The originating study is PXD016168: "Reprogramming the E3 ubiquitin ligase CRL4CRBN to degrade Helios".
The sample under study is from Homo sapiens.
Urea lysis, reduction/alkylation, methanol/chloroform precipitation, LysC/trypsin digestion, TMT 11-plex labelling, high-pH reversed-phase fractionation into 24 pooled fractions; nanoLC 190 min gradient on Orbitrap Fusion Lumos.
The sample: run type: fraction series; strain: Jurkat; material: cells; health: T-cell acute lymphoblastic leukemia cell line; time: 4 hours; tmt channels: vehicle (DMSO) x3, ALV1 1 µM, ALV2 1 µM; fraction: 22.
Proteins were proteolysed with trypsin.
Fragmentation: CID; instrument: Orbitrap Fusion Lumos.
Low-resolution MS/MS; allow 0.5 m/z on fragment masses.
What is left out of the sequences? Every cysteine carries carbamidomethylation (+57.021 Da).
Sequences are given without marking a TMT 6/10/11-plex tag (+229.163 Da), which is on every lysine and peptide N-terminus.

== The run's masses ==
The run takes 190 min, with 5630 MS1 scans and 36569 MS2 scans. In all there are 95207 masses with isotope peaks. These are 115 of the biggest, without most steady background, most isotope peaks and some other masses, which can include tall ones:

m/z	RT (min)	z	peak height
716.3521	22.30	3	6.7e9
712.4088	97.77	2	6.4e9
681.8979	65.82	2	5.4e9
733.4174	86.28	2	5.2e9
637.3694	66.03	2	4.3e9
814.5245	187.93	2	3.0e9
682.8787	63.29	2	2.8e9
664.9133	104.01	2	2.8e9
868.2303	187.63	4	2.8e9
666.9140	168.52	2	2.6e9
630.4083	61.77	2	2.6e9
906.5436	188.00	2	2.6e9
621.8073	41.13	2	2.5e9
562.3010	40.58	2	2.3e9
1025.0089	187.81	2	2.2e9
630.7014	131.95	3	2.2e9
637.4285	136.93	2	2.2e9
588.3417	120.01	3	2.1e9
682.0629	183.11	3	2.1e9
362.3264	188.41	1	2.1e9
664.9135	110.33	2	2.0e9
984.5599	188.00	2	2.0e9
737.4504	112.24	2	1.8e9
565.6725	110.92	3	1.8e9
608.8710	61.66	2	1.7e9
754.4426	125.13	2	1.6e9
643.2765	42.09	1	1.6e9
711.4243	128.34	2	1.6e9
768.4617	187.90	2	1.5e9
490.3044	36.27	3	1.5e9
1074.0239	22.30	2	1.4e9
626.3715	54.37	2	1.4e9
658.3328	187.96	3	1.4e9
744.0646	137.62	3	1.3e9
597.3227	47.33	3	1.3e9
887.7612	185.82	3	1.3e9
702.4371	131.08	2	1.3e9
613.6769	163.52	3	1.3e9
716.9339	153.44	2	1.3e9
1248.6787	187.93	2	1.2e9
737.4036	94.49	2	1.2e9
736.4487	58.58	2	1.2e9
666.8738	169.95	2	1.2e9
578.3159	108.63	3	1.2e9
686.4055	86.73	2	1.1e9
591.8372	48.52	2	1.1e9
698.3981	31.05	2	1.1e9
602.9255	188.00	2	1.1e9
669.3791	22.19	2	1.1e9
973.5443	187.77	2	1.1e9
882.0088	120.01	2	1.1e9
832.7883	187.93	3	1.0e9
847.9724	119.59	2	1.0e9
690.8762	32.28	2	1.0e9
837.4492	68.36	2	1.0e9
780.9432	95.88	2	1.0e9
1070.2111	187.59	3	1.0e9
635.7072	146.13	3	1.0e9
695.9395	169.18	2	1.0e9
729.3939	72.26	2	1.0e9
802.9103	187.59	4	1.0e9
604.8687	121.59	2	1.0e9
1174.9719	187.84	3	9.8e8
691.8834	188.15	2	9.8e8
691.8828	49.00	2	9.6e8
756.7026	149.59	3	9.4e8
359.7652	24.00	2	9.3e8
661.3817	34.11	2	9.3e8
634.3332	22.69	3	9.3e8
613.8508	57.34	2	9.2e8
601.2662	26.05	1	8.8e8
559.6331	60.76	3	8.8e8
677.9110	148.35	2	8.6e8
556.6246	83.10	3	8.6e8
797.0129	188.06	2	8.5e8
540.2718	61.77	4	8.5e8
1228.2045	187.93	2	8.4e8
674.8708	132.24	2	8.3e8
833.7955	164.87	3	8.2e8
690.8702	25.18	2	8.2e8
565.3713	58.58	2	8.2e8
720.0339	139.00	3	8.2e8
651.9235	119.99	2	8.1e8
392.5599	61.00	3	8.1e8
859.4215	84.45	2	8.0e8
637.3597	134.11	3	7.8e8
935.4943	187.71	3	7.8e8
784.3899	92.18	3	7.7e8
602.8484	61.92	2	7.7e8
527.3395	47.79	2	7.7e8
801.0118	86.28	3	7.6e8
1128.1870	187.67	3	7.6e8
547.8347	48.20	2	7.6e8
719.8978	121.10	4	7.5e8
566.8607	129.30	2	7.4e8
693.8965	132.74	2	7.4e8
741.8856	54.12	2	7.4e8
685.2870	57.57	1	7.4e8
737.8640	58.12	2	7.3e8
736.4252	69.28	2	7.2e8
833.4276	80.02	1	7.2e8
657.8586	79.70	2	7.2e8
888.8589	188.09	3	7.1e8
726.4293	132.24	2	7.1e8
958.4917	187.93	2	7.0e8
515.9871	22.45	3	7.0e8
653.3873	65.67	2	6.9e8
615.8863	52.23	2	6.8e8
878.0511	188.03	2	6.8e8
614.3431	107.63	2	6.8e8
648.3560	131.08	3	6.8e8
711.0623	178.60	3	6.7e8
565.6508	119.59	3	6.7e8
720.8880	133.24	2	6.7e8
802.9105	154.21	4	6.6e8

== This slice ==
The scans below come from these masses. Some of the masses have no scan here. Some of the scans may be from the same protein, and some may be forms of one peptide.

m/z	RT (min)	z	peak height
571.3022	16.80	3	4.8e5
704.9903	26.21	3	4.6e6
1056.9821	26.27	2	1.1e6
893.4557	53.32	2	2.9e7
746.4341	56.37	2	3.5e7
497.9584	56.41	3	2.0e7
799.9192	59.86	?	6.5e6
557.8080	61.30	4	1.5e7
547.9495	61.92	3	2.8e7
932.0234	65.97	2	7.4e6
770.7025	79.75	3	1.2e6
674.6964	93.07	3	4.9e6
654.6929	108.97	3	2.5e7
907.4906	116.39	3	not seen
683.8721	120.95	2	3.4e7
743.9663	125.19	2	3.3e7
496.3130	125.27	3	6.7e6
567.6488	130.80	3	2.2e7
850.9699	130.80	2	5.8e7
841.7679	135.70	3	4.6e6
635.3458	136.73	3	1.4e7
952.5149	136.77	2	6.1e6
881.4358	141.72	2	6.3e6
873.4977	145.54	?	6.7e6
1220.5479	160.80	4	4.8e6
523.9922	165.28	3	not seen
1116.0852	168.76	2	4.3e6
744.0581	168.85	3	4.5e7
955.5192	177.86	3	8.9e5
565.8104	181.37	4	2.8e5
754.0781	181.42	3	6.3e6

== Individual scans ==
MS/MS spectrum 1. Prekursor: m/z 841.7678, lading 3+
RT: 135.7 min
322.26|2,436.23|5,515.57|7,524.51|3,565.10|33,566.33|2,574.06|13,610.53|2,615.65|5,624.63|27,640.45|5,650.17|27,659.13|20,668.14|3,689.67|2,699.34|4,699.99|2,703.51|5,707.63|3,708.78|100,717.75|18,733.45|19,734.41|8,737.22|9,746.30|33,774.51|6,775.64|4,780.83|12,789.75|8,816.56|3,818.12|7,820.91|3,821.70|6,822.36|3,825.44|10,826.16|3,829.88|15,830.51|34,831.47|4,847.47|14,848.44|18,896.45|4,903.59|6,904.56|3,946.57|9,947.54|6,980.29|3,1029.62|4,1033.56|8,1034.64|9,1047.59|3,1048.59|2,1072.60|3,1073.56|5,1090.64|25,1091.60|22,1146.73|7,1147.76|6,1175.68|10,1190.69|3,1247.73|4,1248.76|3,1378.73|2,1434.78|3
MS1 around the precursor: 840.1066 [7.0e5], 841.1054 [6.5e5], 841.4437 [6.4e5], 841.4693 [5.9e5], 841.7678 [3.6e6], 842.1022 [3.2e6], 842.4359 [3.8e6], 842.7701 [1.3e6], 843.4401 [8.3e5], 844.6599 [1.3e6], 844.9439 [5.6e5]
Sequences that fit:
* SVSSLAEGSVTSVGSVNPAENFR (firm, 99%)
Peak identities: 322.26: y2 | 436.23: y3 | 565.10: y4 or b10-H2O^2 | 574.06: b10^2 | 624.63: b11^2 | 659.13: b12-H2O^2 | 668.14: b12^2 | 703.51: b5 | 708.78: b13-H2O^2 | 717.75: b13^2 | 733.45: y6 | 734.41: y6 13C | 737.22: b14-H2O^2 | 746.30: b14^2 | 774.51: b6 | 789.75: b15^2 | 829.88: b16-H2O^2 | 847.47: y7 | 903.59: b7 | 904.56: b7 13C | 946.57: y8 | 947.54: y8 13C | 980.29: b19^2 | 1029.62: b9-H2O | 1033.56: y9 | 1047.59: b9 | 1048.59: b9 13C | 1072.60: y10-H2O | 1073.56: y10-NH3 | 1090.64: y10 | 1146.73: b10 | 1247.73: b11 | 1248.76: b11 13C

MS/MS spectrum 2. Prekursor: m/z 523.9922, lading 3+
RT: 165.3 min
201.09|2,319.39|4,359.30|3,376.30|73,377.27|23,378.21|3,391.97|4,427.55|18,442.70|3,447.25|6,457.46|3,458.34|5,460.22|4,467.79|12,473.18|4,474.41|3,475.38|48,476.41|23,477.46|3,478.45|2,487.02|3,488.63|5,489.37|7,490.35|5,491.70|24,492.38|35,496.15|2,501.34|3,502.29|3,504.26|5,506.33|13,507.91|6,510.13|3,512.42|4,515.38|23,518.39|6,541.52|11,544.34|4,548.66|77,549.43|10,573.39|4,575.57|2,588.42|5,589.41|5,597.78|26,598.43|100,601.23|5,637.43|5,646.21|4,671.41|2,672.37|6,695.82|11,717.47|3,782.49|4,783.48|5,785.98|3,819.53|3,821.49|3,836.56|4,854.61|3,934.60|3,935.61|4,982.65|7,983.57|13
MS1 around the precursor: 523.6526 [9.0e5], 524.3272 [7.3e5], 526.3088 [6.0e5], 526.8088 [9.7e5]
Sequences that fit:
* VQDPLAELVK (firm, 99%)
Peak identities: 376.30: y1 | 377.27: y1 13C | 427.55: b6^2 | 475.38: y2 | 491.70: b7^2 | 544.34: a3 | 548.66: b8^2 | 588.42: y3 | 597.78: b9^2 | 717.47: y4 | 782.49: b5 | 982.65: b7

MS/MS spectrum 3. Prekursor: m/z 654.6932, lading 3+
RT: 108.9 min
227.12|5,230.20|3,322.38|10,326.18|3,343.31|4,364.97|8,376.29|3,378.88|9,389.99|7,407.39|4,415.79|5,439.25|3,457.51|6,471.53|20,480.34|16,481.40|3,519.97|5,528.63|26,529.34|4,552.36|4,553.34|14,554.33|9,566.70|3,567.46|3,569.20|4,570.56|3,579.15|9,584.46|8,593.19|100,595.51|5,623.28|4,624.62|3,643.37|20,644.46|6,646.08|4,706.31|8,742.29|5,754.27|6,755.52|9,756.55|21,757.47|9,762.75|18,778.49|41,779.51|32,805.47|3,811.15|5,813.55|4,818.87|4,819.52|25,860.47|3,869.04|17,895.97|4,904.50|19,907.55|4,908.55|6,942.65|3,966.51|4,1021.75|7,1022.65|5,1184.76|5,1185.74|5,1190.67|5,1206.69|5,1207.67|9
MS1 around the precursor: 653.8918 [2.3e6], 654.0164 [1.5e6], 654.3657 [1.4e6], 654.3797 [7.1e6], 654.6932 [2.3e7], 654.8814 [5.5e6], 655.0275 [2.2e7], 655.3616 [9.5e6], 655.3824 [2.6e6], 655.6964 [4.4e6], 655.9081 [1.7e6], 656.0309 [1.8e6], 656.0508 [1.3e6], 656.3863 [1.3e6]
Sequences that fit:
* IHYIGQNEPELLVAH (firm, 99%)
Peak identities: 227.12: y2 | 322.38: b3^2 | 326.18: y3 | 343.31: b1 | 378.88: b4^2 | 389.99: y7^2 | 407.39: b5^2 | 439.25: y4 | 471.53: b6^2 | 480.34: b2 | 481.40: b2 13C | 528.63: b7^2 | 552.36: y5 | 593.19: b8^2 | 643.37: b3 | 644.46: b3 13C | 706.31: b10^2 | 756.55: b4 | 757.47: b4 13C | 762.75: b11^2 | 778.49: y7 | 813.55: b5 | 904.50: b14^2 | 907.55: y8 | 1184.76: b8 | 1206.69: y11

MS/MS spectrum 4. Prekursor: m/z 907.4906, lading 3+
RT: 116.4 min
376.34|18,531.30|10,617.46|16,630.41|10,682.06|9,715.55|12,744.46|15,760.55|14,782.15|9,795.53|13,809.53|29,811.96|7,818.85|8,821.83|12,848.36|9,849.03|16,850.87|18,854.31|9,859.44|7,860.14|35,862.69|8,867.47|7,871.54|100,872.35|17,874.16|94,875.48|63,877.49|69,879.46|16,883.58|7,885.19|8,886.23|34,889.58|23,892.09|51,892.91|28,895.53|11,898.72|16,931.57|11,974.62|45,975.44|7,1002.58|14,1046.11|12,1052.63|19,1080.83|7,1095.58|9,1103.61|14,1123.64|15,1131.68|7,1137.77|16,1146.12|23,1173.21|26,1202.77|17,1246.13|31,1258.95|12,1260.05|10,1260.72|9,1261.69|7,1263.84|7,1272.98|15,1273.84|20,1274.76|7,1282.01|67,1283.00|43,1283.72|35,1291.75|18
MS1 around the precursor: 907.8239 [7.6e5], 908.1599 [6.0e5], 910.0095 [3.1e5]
Sequences that fit:
* SITVTQDEGIRPS(fo)TTMEGLAK (tentative, 55%)
* SITVTQDEGIRPST(fo)TMEGLAK (speculative, 20%)
* SITVTQDEGIRPSTT(fo)MEGLAK (speculative, 10%)
Peak identities under the best match: 376.34: y1 | 531.30: b3 | 617.46: y4 | 630.41: b4 | 715.55: b11^2 or y11-H2O^2 | 809.53: y13^2 | 821.83: b13^2 | 874.16: y14^2 | 877.49: y6 | 931.57: y15^2 | 974.62: b7 | 975.44: b7 13C | 1046.11: y17^2 | 1052.63: b17^2 | 1095.58: y18^2 | 1103.61: b8 | 1137.77: b19^2 | 1146.12: y19^2 | 1173.21: b20^2 | 1202.77: y20^2 | 1273.84: b10 | 1291.75: y10

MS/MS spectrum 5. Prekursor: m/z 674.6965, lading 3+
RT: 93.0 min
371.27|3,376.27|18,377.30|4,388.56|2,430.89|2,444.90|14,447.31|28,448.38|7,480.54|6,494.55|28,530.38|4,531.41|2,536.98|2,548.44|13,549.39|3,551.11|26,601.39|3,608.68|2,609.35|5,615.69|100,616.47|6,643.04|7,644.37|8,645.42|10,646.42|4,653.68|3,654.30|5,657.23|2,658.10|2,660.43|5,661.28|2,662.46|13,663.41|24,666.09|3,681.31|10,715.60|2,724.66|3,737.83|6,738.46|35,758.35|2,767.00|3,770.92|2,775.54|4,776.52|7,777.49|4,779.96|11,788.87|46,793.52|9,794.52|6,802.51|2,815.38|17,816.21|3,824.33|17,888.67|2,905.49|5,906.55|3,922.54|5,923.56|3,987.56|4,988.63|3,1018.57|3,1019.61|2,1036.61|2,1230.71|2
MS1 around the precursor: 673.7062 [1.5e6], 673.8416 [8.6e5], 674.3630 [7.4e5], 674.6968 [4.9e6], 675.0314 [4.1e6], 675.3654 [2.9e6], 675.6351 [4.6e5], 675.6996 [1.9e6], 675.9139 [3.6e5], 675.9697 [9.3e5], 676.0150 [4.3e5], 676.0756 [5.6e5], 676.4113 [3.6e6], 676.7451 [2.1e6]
Sequences that fit:
* STHADFVLEMNTAK (firm, 99%)
Peak identities: 371.27: b5^2 | 376.27: y1 | 377.30: y1 13C | 444.90: b6^2 | 447.31: y2 | 448.38: y2 13C | 494.55: b7^2 | 530.38: y3-H2O | 548.44: y3 | 549.39: y3 13C | 551.11: b8^2 | 615.69: b9^2 | 644.37: y4-H2O | 645.42: y4-NH3 | 646.42: y4-NH3 13C | 662.46: y4 | 681.31: b10^2 | 737.83: b11^2 | 775.54: y5-H2O | 776.52: y5-NH3 | 777.49: y5-NH3 13C | 788.87: b12^2 | 793.52: y5 | 794.52: y5 13C | 815.38: b13-H2O^2 or b13-NH3^2 | 824.33: b13^2 | 905.49: y6-NH3 | 906.55: y6-NH3 13C | 922.54: y6 | 923.56: y6 13C | 987.56: b7 | 1018.57: y7-NH3 | 1019.61: y7-NH3 13C

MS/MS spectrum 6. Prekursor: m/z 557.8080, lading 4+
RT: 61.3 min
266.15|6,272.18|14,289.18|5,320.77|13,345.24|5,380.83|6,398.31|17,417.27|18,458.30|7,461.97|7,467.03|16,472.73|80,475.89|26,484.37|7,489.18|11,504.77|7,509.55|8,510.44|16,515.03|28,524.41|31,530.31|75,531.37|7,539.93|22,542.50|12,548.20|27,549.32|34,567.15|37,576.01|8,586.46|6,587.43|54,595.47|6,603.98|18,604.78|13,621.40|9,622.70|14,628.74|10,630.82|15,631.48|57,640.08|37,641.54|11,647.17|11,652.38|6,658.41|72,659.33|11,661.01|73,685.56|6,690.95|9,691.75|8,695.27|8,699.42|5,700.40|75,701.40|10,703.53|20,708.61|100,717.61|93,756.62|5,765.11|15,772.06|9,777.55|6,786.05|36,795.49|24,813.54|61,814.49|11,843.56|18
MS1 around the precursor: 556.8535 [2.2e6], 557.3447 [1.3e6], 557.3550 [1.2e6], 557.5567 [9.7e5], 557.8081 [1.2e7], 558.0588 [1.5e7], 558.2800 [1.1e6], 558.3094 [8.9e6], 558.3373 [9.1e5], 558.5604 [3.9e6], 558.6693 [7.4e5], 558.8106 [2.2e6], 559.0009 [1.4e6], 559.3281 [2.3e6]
Sequences that fit:
* DLEILHQQNIHQLQNR (firm, 99%)
Peak identities: 272.18: y2-NH3 | 289.18: y2 | 345.24: b1 | 417.27: y3 | 458.30: b2 | 472.73: y11^3 | 475.89: b6^2 | 524.41: b11^3 | 530.31: y4 | 531.37: y4 13C | 539.93: b7^2 | 567.15: b12^3 | 576.01: y9^2 | 587.43: b3 | 603.98: b8^2 | 640.08: y10^2 | 658.41: y5 | 659.33: y5 13C | 661.01: b9^2 | 700.40: b4 | 701.40: b4 13C | 708.61: y11^2 | 717.61: b10^2 | 765.11: y12^2 | 786.05: b11^2 | 795.49: y6 | 813.54: b5 | 814.49: b5 13C

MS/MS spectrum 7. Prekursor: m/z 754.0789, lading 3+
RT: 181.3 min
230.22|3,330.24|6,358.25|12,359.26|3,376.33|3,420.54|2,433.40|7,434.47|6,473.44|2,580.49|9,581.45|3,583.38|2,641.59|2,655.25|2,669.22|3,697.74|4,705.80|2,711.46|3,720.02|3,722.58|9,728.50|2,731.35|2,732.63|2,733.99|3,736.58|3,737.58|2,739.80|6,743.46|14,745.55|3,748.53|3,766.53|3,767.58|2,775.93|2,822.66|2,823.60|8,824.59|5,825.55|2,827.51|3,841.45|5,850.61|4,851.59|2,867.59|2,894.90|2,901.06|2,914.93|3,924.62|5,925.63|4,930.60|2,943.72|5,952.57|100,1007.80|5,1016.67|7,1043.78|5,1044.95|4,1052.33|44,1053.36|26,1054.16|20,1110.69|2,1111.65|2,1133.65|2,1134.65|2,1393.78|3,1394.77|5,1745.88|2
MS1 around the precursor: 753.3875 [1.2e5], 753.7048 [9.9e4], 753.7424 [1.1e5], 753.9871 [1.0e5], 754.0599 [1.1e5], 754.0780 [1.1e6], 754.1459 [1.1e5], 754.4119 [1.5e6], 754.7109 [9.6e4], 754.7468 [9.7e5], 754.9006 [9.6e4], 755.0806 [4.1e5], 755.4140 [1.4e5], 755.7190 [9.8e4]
Sequences that fit:
* QPQQRPWWTGWFGK (firm, 99%)
Peak identities: 330.24: a1 | 358.25: b1 | 359.26: b1 13C | 376.33: y1 | 433.40: y2 | 580.49: y3 | 581.45: y3 13C | 583.38: b3 | 669.22: b8^2 | 697.74: y9^2 | 711.46: b4 | 766.53: y4 | 823.60: y5 | 824.59: y5 13C | 850.61: b5-NH3 | 851.59: b5-NH3 13C | 867.59: b5 | 924.62: y6 | 925.63: y6 13C | 1110.69: y7 | 1393.78: y9

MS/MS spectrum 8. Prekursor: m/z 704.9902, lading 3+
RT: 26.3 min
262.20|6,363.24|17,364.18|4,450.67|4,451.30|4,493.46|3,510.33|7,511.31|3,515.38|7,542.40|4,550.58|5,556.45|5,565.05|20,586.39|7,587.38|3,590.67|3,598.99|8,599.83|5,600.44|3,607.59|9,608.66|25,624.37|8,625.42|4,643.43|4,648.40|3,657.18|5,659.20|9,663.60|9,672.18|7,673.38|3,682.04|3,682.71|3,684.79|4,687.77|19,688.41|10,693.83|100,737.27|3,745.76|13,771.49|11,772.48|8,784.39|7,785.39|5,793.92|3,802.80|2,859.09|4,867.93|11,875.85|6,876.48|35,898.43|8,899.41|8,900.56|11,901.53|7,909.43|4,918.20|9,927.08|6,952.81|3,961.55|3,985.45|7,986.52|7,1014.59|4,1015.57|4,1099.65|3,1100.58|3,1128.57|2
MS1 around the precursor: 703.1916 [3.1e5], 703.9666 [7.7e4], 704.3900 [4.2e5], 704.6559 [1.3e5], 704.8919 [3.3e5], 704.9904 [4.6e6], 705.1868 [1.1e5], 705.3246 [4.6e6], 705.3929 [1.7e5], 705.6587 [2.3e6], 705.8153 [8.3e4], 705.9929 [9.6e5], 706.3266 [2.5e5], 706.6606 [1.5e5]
Sequences that fit:
* GLDAGQENNSNCNFTSR (firm, 99%)
Peak identities: 262.20: y2 | 363.24: y3 | 364.18: y3 13C | 510.33: y4 | 511.31: y4 13C | 515.38: b3 | 565.05: b9^2 | 586.39: b4 | 587.38: b4 13C | 607.59: y10^2 | 608.66: b10^2 | 624.37: y5 | 643.43: b5 | 745.76: b12^2 | 771.49: b6 | 784.39: y6 | 898.43: y7 | 900.56: b7 | 901.53: b7 13C | 985.45: y8 | 1014.59: b8 | 1099.65: y9 | 1128.57: b9

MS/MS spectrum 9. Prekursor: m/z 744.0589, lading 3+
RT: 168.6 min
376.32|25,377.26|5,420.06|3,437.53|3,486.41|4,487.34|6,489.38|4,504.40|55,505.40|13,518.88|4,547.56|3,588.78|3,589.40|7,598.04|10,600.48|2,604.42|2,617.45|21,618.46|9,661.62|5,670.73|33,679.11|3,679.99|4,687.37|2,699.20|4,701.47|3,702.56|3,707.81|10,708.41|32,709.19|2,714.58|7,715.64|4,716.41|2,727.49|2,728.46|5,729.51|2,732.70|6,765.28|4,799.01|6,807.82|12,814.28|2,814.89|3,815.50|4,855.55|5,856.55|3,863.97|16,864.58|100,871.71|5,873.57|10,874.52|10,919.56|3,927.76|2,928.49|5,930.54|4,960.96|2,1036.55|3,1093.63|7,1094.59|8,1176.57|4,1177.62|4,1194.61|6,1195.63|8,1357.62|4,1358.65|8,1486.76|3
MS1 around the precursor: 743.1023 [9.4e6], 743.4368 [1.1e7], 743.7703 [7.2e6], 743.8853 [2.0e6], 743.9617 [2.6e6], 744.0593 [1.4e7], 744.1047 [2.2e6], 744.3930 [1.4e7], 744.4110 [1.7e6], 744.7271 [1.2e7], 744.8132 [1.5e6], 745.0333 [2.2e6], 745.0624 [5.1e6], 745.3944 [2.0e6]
Sequences that fit:
* YFFGEGYTYGAQLQK (firm, 99%)
Peak identities: 376.32: y1 | 377.26: y1 13C | 486.41: y2-H2O | 487.34: y2-NH3 | 504.40: y2 | 505.40: y2 13C | 518.88: y7^2 | 588.78: b8-H2O^2 | 598.04: b8^2 | 600.48: y3-NH3 | 617.45: y3 | 618.46: y3 13C | 670.73: b9-H2O^2 or y10-H2O^2 | 687.37: b3 | 707.81: b10^2 | 728.46: y4-NH3 | 729.51: y4-NH3 13C | 807.82: b12^2 | 863.97: b13^2 | 873.57: y6 | 930.54: b6 | 1036.55: y7 | 1093.63: b7 | 1176.57: b8-H2O | 1194.61: b8 | 1357.62: b9 | 1486.76: y11

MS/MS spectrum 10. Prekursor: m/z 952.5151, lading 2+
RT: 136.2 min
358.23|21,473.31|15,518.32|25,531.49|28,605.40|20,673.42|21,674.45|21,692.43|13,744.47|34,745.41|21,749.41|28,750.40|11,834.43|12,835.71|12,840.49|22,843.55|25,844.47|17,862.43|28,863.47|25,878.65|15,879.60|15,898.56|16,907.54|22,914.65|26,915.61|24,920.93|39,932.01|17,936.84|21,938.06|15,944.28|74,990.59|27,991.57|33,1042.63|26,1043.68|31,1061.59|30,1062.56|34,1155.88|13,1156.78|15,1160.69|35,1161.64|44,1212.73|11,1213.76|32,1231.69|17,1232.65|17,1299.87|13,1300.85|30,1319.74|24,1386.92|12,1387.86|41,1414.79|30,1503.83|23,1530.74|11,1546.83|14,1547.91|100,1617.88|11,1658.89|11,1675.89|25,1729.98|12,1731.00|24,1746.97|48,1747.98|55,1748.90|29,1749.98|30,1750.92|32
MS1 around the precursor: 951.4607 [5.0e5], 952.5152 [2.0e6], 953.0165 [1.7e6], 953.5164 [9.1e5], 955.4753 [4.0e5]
Sequences that fit:
* QCSSGLQAVASIAGGIR (firm, 99%)
Peak identities: 358.23: b1 | 473.31: y5 | 518.32: b2 | 605.40: b3 | 673.42: y7 | 674.45: b4-H2O | 692.43: b4 | 744.47: y8 | 745.41: y8 13C | 749.41: b5 | 750.40: b5 13C | 834.43: a6 | 843.55: y9 | 862.43: b6 | 914.65: y10 | 990.59: b7 | 1042.63: y11 | 1061.59: b8 | 1155.88: y12 | 1160.69: b9 | 1212.73: y13 | 1213.76: b10-H2O | 1231.69: b10 | 1299.87: y14 | 1386.92: y15 | 1414.79: b12-NH3 | 1546.83: y16 | 1729.98: b16

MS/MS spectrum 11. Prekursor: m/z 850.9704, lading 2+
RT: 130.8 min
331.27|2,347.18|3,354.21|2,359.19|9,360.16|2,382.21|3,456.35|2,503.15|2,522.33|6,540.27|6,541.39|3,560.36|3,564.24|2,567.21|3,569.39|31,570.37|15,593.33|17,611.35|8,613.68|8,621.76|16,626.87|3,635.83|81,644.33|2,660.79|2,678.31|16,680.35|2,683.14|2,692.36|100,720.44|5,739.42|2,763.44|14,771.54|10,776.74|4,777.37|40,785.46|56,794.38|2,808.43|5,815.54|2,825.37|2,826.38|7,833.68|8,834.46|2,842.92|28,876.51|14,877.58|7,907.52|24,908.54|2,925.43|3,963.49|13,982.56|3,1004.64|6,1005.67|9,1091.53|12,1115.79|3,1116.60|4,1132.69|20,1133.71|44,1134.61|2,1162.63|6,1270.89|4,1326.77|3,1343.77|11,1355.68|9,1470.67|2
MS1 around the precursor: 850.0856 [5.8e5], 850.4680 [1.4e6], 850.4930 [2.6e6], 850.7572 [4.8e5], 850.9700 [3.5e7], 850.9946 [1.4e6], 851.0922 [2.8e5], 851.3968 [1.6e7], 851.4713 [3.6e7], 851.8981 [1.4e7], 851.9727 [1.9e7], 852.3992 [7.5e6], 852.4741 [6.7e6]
Sequences that fit:
* EPLPPIQQHIWN (firm, 99%)
Peak identities: 331.27: a1 | 359.19: b1 | 360.16: b1 13C | 456.35: b2 | 569.39: b3 or y4 | 635.83: b9^2 | 680.35: y5-NH3 | 692.36: b10^2 | 763.44: b5 | 808.43: y6-NH3 | 825.37: y6 | 842.92: precursor-NH3^2 | 876.51: b6 | 877.58: b6 13C | 1004.64: b7 | 1132.69: b8 or y9

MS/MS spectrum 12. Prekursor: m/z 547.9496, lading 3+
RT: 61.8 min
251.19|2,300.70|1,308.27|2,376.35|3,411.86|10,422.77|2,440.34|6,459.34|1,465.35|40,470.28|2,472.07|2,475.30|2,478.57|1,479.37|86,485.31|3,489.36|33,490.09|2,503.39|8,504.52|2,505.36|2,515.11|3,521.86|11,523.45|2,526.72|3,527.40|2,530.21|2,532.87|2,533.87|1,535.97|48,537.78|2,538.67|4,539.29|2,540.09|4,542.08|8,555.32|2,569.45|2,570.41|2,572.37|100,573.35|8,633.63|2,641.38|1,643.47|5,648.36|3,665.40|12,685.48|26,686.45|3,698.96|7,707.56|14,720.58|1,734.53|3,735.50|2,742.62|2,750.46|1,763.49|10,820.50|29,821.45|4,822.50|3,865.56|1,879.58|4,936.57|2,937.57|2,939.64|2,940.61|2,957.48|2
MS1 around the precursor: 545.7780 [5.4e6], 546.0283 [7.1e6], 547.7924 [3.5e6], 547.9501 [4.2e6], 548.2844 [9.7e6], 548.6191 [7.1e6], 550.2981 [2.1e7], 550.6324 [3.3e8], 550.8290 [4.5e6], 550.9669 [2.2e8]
Sequences that fit:
* EGSPYGHLPNWR (firm, 99%)
Peak identities: 411.86: y6^2 | 440.34: y7^2 | 479.37: b7^2 | 485.31: b3-H2O | 503.39: b3 | 504.52: b3 13C | 521.86: y8^2 | 535.97: b8^2 | 570.41: y9^2 | 572.37: y4 | 573.35: y4 13C | 685.48: y5 | 686.45: y5 13C | 734.53: b11^2 | 763.49: b5 | 820.50: b6 | 821.45: b6 13C | 879.58: y7 | 957.48: b7

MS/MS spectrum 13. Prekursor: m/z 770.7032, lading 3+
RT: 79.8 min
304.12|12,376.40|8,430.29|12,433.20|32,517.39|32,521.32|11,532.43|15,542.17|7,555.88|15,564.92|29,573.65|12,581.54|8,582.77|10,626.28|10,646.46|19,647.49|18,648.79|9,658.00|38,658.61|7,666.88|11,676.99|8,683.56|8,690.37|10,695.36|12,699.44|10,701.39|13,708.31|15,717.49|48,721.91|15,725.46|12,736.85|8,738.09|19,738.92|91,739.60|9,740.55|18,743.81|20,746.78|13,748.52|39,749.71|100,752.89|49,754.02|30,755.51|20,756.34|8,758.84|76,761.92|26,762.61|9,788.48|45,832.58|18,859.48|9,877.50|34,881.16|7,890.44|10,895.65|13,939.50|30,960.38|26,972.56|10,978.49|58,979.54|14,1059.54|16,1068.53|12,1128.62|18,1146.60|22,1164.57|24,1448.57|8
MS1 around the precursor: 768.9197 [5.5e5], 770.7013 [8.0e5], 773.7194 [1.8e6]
Sequences that fit:
* SLSPSSPSSSWTETDVEER (firm, 99%)
Peak identities: 304.12: y2 | 430.29: b2 | 433.20: y3 | 517.39: b3 | 521.32: b9-H2O^2 | 532.43: y4 | 564.92: b10-H2O^2 | 582.77: y9^2 | 626.28: y10^2 | 658.00: b11-H2O^2 | 666.88: b11^2 | 683.56: b5-H2O | 701.39: b5 | 717.49: b12^2 | 748.52: y6 | 752.89: y13-H2O^2 | 761.92: y13^2 | 788.48: b6 | 832.58: b14^2 | 859.48: y7-H2O | 877.50: y7 | 881.16: b15-H2O^2 | 939.50: b16^2 | 960.38: y8-H2O | 972.56: b8 | 978.49: y8 | 979.54: y8 13C | 1059.54: b9 or b18-H2O^2 | 1068.53: b18^2 | 1128.62: b10-H2O | 1146.60: b10 | 1164.57: y9

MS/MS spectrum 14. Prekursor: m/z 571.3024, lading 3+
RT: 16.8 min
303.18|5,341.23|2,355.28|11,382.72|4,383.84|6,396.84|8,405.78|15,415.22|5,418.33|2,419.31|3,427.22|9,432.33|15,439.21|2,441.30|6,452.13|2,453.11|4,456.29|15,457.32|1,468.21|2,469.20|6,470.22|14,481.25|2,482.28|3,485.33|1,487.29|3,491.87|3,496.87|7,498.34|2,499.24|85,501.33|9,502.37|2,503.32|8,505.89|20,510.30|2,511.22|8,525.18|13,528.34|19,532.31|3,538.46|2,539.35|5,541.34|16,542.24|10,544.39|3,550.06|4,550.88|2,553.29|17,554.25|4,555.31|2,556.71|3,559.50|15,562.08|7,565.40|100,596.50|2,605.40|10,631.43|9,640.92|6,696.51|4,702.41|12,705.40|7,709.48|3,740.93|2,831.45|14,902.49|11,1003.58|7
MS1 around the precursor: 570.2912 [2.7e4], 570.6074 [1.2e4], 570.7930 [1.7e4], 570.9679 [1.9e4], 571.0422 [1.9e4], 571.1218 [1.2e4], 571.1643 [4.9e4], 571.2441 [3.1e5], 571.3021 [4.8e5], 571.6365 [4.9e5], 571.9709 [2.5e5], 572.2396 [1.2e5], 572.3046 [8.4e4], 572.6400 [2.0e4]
Sequences that fit:
* VTAAHTAEAQAEAGR (firm, 99%)
Peak identities: 303.18: y3 | 355.28: b5^2 | 405.78: b6^2 | 415.22: y4-NH3 | 432.33: y4 | 441.30: b7^2 | 501.33: b3 | 502.37: b3 13C | 503.32: y5 | 505.89: b8^2 | 541.34: b9^2 | 544.39: a4 | 565.40: precursor-H2O^3 | 605.40: b10^2 | 631.43: y6 | 640.92: b11^2 | 702.41: y7 | 705.40: b12^2 | 709.48: b5 | 831.45: y8 | 902.49: y9 | 1003.58: y10

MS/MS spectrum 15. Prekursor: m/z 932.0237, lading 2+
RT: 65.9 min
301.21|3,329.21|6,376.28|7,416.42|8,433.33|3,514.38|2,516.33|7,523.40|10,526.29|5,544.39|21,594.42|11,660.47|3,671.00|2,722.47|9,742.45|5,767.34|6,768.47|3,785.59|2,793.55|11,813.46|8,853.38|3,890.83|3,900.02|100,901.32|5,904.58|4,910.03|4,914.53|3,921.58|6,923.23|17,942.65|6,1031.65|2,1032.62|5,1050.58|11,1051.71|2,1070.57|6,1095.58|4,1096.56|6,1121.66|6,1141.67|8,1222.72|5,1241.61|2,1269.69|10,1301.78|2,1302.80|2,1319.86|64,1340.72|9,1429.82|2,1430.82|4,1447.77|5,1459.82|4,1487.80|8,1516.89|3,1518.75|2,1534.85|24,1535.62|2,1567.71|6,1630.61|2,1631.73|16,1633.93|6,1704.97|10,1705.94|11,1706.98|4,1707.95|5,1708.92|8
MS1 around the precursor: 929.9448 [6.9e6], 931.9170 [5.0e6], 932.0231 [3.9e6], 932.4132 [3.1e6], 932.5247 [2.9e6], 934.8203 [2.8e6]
Sequences that fit:
* VSQPTAEQAQAFK (firm, 99%)
Peak identities: 301.21: a1 | 329.21: b1 | 376.28: y1 | 416.42: b2 | 516.33: a3 | 523.40: y2 | 544.39: b3 | 594.42: y3 | 660.47: y10^2 | 722.47: y4 | 742.45: b5 | 793.55: y5 | 813.46: b6 | 904.58: y6-NH3 | 914.53: a7 | 921.58: y6 | 923.23: precursor-H2O^2 | 942.65: b7 | 1032.62: y7-H2O | 1050.58: y7 | 1051.71: y7 13C | 1070.57: b8 | 1121.66: y8 | 1141.67: b9 | 1222.72: y9 | 1269.69: b10 | 1301.78: y10-H2O | 1319.86: y10 | 1340.72: b11 | 1429.82: y11-H2O | 1430.82: y11-NH3 | 1447.77: y11 | 1459.82: a12 | 1487.80: b12 | 1516.89: y12-H2O | 1534.85: y12

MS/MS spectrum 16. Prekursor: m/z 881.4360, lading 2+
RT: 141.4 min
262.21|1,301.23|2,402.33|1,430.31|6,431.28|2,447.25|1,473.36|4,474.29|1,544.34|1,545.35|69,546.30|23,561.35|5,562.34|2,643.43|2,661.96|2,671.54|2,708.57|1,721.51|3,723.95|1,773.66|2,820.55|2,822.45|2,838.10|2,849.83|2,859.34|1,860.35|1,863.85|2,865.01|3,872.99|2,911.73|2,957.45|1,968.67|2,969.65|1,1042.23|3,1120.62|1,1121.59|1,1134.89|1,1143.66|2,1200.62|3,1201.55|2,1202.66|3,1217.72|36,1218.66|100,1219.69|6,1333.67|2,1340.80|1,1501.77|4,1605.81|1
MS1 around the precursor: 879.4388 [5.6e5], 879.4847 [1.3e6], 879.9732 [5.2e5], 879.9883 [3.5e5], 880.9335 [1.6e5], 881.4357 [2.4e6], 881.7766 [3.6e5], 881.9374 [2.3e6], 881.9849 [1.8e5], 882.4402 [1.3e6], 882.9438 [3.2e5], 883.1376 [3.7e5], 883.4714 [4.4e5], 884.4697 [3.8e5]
Sequences that fit:
* AEDPPWFEGLESR (firm, 99%)
Peak identities: 262.21: y2 | 301.23: b1 | 402.33: a2 | 430.31: b2 | 431.28: b2 13C | 545.35: b3 | 546.30: b3 13C | 561.35: y5 | 562.34: y5 13C | 721.51: b5-H2O | 1200.62: y10-NH3 | 1217.72: y10

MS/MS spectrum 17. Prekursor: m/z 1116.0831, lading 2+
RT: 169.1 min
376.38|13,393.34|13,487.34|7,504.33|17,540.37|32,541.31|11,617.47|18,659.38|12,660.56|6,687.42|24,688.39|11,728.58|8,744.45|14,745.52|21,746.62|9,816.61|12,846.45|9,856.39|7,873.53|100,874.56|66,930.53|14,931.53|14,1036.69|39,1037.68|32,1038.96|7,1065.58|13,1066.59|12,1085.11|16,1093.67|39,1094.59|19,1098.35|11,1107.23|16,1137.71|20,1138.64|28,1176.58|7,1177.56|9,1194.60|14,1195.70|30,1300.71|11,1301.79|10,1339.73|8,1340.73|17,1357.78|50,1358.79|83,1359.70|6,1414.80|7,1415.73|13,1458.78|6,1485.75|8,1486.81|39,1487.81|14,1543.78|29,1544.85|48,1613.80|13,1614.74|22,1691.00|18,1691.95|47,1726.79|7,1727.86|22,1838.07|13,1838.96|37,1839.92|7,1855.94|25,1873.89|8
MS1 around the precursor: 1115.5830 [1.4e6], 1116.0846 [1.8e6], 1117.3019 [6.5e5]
Sequences that fit:
* YFFGEGYTYGAQLQK picked at isotope +1 (tentative, 60%)
* YFFGEGYTYGAQ(deam)LQK (tentative, 40%)
Peak identities under the best match: 376.38: y1 | 393.34: b1 | 487.34: y2-NH3 | 504.33: y2 | 540.37: b2 | 541.31: b2 13C | 617.47: y3 | 659.38: a3 | 687.42: b3 | 688.39: b3 13C | 728.58: y4-NH3 | 744.45: b4 | 745.52: y4 | 746.62: y4 13C | 816.61: y5 | 873.53: b5 or y6 | 930.53: b6 | 1036.69: y7 | 1037.68: y7 13C | 1065.58: a7 | 1093.67: b7 | 1094.59: b7 13C | 1137.71: y8 | 1176.58: b8-H2O | 1194.60: b8 | 1300.71: y9 | 1301.79: y9 13C | 1340.73: y10-NH3 | 1357.78: y10 | 1414.80: b10 | 1485.75: b11 | 1486.81: y11 | 1487.81: y11 13C | 1543.78: y12 | 1613.80: b12 | 1691.00: y13 | 1726.79: b13 | 1838.07: y14

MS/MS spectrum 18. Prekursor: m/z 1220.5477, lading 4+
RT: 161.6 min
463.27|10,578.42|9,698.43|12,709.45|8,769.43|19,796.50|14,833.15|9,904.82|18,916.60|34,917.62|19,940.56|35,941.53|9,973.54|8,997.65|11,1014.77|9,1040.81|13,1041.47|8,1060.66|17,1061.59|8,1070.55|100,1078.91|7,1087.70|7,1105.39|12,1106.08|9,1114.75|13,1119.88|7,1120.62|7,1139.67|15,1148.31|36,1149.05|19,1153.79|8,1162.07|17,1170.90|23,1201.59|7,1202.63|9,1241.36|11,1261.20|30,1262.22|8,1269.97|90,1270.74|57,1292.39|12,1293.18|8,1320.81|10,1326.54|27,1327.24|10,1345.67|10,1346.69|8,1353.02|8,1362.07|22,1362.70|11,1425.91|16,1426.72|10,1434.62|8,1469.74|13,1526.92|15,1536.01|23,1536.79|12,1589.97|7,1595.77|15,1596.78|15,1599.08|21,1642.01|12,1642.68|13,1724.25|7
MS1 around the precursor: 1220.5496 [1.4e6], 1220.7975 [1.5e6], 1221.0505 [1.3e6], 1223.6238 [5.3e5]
Sequences that fit: no peptide assigned

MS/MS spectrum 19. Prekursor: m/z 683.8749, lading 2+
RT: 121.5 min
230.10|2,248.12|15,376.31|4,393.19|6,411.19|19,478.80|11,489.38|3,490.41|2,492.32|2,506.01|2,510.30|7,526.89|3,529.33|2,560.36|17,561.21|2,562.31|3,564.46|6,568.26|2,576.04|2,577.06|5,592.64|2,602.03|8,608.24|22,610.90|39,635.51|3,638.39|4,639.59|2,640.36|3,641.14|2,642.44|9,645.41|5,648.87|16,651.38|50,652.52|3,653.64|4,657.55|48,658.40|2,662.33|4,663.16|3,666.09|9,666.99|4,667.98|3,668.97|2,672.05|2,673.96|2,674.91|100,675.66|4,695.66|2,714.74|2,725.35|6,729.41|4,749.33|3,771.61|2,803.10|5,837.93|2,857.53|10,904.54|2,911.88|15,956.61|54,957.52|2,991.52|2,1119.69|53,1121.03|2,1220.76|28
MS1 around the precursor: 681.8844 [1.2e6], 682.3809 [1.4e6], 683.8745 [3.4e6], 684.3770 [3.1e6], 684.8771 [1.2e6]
Sequences that fit:
* IADISQVYTQ (firm, 99%)
Peak identities: 230.10: y2-H2O | 248.12: y2 | 393.19: y3-H2O | 411.19: y3 | 492.32: y4-H2O | 510.30: y4 | 529.33: b3 | 638.39: y5 | 642.44: b4 | 674.91: precursor-H2O^2 | 725.35: y6 | 729.41: b5 | 857.53: b6 | 956.61: b7 | 957.52: b7 13C | 1119.69: b8 | 1220.76: b9

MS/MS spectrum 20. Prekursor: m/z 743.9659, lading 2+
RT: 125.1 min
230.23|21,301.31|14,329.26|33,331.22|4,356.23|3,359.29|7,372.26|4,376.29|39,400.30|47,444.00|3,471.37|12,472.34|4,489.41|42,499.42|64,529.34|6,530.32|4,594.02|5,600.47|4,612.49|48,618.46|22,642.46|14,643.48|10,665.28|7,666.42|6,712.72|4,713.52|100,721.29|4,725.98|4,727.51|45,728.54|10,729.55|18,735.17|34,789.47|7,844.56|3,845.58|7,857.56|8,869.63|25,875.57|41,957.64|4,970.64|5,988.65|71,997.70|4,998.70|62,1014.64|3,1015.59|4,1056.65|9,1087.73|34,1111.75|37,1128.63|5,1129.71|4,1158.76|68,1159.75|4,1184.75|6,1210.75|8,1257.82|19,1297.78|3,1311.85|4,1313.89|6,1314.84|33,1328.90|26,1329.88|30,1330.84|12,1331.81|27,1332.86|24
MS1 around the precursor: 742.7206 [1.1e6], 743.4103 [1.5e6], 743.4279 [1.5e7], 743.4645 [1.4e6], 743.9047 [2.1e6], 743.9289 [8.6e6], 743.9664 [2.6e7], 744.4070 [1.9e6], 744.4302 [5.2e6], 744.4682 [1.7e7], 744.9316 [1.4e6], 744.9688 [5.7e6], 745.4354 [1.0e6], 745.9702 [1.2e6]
Sequences that fit:
* VAVLEQEIK (firm, 99%)
Peak identities: 301.31: a1 | 329.26: b1 | 359.29: y1-NH3 | 372.26: a2 | 376.29: y1 | 400.30: b2 | 471.37: a3 or y2-H2O | 489.41: y2 | 499.42: b3 | 600.47: y3-H2O | 612.49: b4 | 618.46: y3 | 729.55: y4-NH3 | 735.17: precursor-H2O^2 | 857.56: y5-H2O | 869.63: b6 | 875.57: y5 | 988.65: y6 | 998.70: b7 | 1087.73: y7 | 1111.75: b8 | 1158.76: y8 | 1159.75: y8 13C

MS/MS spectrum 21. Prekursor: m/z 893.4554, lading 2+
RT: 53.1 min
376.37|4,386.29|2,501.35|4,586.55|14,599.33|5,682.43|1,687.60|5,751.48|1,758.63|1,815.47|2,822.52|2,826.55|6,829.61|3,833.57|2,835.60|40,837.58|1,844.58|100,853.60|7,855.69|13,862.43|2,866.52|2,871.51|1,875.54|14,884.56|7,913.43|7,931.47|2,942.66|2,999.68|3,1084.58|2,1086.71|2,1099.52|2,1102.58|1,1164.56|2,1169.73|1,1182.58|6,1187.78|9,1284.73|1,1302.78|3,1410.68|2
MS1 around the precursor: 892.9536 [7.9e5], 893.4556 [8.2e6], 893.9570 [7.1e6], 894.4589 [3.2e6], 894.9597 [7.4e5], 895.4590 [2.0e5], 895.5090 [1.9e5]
Sequences that fit:
* SS(ph)DTSGSPATPLK (tentative, 55%)
* S(ph)SDTSGSPATPLK (tentative, 45%)
Peak identities under the best match: 376.37: y1 | 386.29: b2-H3PO4 | 501.35: b3-H3PO4 | 586.55: y3 | 599.33: b3 | 687.60: y4 | 758.63: y5 | 826.55: b6-H2O | 833.57: b7-H3PO4 | 837.58: y6-H2O | 844.58: precursor-H3PO4^2 | 855.69: y6 | 884.56: precursor-H2O^2 | 913.43: b7-H2O | 931.47: b7 | 999.68: y8 | 1086.71: y9 | 1099.52: b9 | 1102.58: b10-H3PO4 | 1169.73: y10-H2O | 1182.58: b10-H2O | 1187.78: y10 | 1302.78: y11 | 1410.68: b12

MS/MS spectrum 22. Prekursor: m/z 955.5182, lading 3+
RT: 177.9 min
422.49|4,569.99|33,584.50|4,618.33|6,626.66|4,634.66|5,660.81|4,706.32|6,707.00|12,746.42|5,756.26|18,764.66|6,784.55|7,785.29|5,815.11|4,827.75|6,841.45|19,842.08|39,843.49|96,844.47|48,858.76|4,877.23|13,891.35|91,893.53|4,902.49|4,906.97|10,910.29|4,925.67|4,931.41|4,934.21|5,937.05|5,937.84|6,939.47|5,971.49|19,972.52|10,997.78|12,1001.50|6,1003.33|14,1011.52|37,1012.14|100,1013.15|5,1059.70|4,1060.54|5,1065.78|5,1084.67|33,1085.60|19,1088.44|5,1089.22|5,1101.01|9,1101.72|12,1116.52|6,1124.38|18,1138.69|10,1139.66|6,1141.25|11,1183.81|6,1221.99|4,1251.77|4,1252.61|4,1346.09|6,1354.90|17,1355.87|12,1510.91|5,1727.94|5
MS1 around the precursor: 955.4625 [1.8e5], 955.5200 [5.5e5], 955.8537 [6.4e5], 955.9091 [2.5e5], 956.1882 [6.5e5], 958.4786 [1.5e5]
Sequences that fit:
* LRPEQLGDICVGNVLQPGAGAIMAR (firm, 99%)
Peak identities: 422.49: y9^2 | 569.99: b8^2 | 618.33: y6 | 706.32: b10^2 | 746.42: y8 | 756.26: b11^2 | 784.55: b12^2 | 841.45: b13^2 | 843.49: y9 | 844.47: y9 13C | 891.35: b14^2 | 971.49: y10 | 972.52: y10 13C | 997.78: y20-H2O^2 | 1011.52: b16^2 | 1084.67: y11 | 1085.60: y11 13C | 1124.38: b19^2 | 1138.69: b8 | 1139.66: b8 13C | 1251.77: b9 | 1354.90: y14 | 1355.87: y14 13C | 1510.91: b11

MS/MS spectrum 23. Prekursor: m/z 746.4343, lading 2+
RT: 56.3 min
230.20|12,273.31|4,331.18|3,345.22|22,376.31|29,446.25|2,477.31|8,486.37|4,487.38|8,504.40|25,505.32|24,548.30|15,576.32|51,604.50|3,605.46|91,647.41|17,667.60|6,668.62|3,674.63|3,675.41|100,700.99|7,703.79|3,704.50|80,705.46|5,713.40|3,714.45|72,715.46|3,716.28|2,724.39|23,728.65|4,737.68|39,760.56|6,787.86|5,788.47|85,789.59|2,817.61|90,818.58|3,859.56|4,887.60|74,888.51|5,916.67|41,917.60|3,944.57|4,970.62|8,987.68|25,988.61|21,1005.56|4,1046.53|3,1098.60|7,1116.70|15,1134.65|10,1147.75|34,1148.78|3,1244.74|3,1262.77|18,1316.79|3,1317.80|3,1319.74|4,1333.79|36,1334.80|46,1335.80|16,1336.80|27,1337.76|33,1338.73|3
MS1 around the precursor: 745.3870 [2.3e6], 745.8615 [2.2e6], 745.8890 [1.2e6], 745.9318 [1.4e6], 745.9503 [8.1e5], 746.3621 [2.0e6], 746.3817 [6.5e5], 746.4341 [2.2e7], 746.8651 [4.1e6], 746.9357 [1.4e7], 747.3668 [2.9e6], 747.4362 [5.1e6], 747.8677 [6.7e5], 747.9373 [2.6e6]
Sequences that fit:
* DCAVIVTQK (firm, 99%)
Peak identities: 345.22: b1 | 376.31: y1 | 477.31: a2 | 486.37: y2-H2O | 487.38: y2-NH3 or b2-H2O | 504.40: y2 | 505.32: b2 | 548.30: a3 | 576.32: b3 | 605.46: y3 | 647.41: a4 | 675.41: b4 | 704.50: y4 | 705.46: y4 13C | 737.68: precursor-H2O^2 | 760.56: a5 | 788.47: b5 | 789.59: b5 13C | 817.61: y5 | 818.58: y5 13C | 859.56: a6 | 887.60: b6 | 888.51: b6 13C | 916.67: y6 | 917.60: y6 13C | 970.62: b7-H2O | 987.68: y7 | 988.61: b7 | 1098.60: b8-H2O | 1116.70: b8 | 1147.75: y8 | 1148.78: y8 13C

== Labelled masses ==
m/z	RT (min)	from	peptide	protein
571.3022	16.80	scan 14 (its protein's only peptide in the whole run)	VTAAHTAEAQAEAGR	E4F1 (rests on one peptide)
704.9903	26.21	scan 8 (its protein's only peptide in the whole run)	GLDAGQENNSNCNFTSR	ZBTB44 (rests on one peptide)
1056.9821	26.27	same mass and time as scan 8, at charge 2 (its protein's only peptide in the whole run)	GLDAGQENNSNCNFTSR	ZBTB44 (rests on one peptide)
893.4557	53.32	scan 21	SS(ph)DTSGSPATPLK (site uncertain)	APBB1IP
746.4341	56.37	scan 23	DCAVIVTQK	PSMA6
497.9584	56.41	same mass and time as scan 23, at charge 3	DCAVIVTQK	PSMA6
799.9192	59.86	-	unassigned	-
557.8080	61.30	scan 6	DLEILHQQNIHQLQNR	SASS6
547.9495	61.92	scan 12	EGSPYGHLPNWR	PI4KB
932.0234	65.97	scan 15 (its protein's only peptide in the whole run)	VSQPTAEQAQAFK	ARAF (rests on one peptide)
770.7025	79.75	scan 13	SLSPSSPSSSWTETDVEER	PDE12
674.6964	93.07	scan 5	STHADFVLEMNTAK	NLN
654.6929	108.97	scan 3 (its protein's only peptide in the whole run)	IHYIGQNEPELLVAH	HMOX2 (rests on one peptide)
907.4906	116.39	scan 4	SITVTQDEGIRPS(fo)TTMEGLAK (site uncertain)	ACAA1
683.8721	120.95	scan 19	IADISQVYTQ	PSMA6
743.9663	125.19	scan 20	VAVLEQEIK	SASS6
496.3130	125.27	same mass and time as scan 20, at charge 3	VAVLEQEIK	SASS6
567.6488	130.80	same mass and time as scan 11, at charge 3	EPLPPIQQHIWN	XRCC5
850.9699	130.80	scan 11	EPLPPIQQHIWN	XRCC5
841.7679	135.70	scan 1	SVSSLAEGSVTSVGSVNPAENFR	XRCC5
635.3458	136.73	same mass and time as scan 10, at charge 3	QCSSGLQAVASIAGGIR	ACAA1
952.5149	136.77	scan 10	QCSSGLQAVASIAGGIR	ACAA1
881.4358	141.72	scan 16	AEDPPWFEGLESR	DFFB
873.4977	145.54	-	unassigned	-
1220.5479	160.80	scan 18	unassigned	-
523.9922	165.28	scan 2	VQDPLAELVK	SRBD1
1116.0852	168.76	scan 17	YFFGEGYTYGAQLQK picked at isotope +1 (uncertain)	ALKBH5
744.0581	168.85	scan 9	YFFGEGYTYGAQLQK	ALKBH5
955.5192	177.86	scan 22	LRPEQLGDICVGNVLQPGAGAIMAR	ACAA1
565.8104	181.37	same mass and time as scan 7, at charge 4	QPQQRPWWTGWFGK	SF1 (or a close relative)
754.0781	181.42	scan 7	QPQQRPWWTGWFGK	SF1 (or a close relative)

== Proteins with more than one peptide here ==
- Scans 1 and 11: 2 peptides of X-ray repair cross-complementing protein 5 (XRCC5, P13010). These scans cover residues 503-514 and 577-599 of its 732 residues.
- Scans 4, 10 and 22: 3 peptides of 3-ketoacyl-CoA thiolase, peroxisomal (ACAA1, P09110). These scans cover residues 78-102, 122-138 and 239-259 of its 424 residues.
- Scans 6 and 20: 2 peptides of Spindle assembly abnormal protein 6 homolog (SASS6, Q6UVJ0). These scans cover residues 238-253 and 324-332 of its 657 residues.
- Scans 19 and 23: 2 peptides of Proteasome subunit alpha type-6 (PSMA6, P60900). These scans cover residues 46-54 and 118-127 of its 246 residues.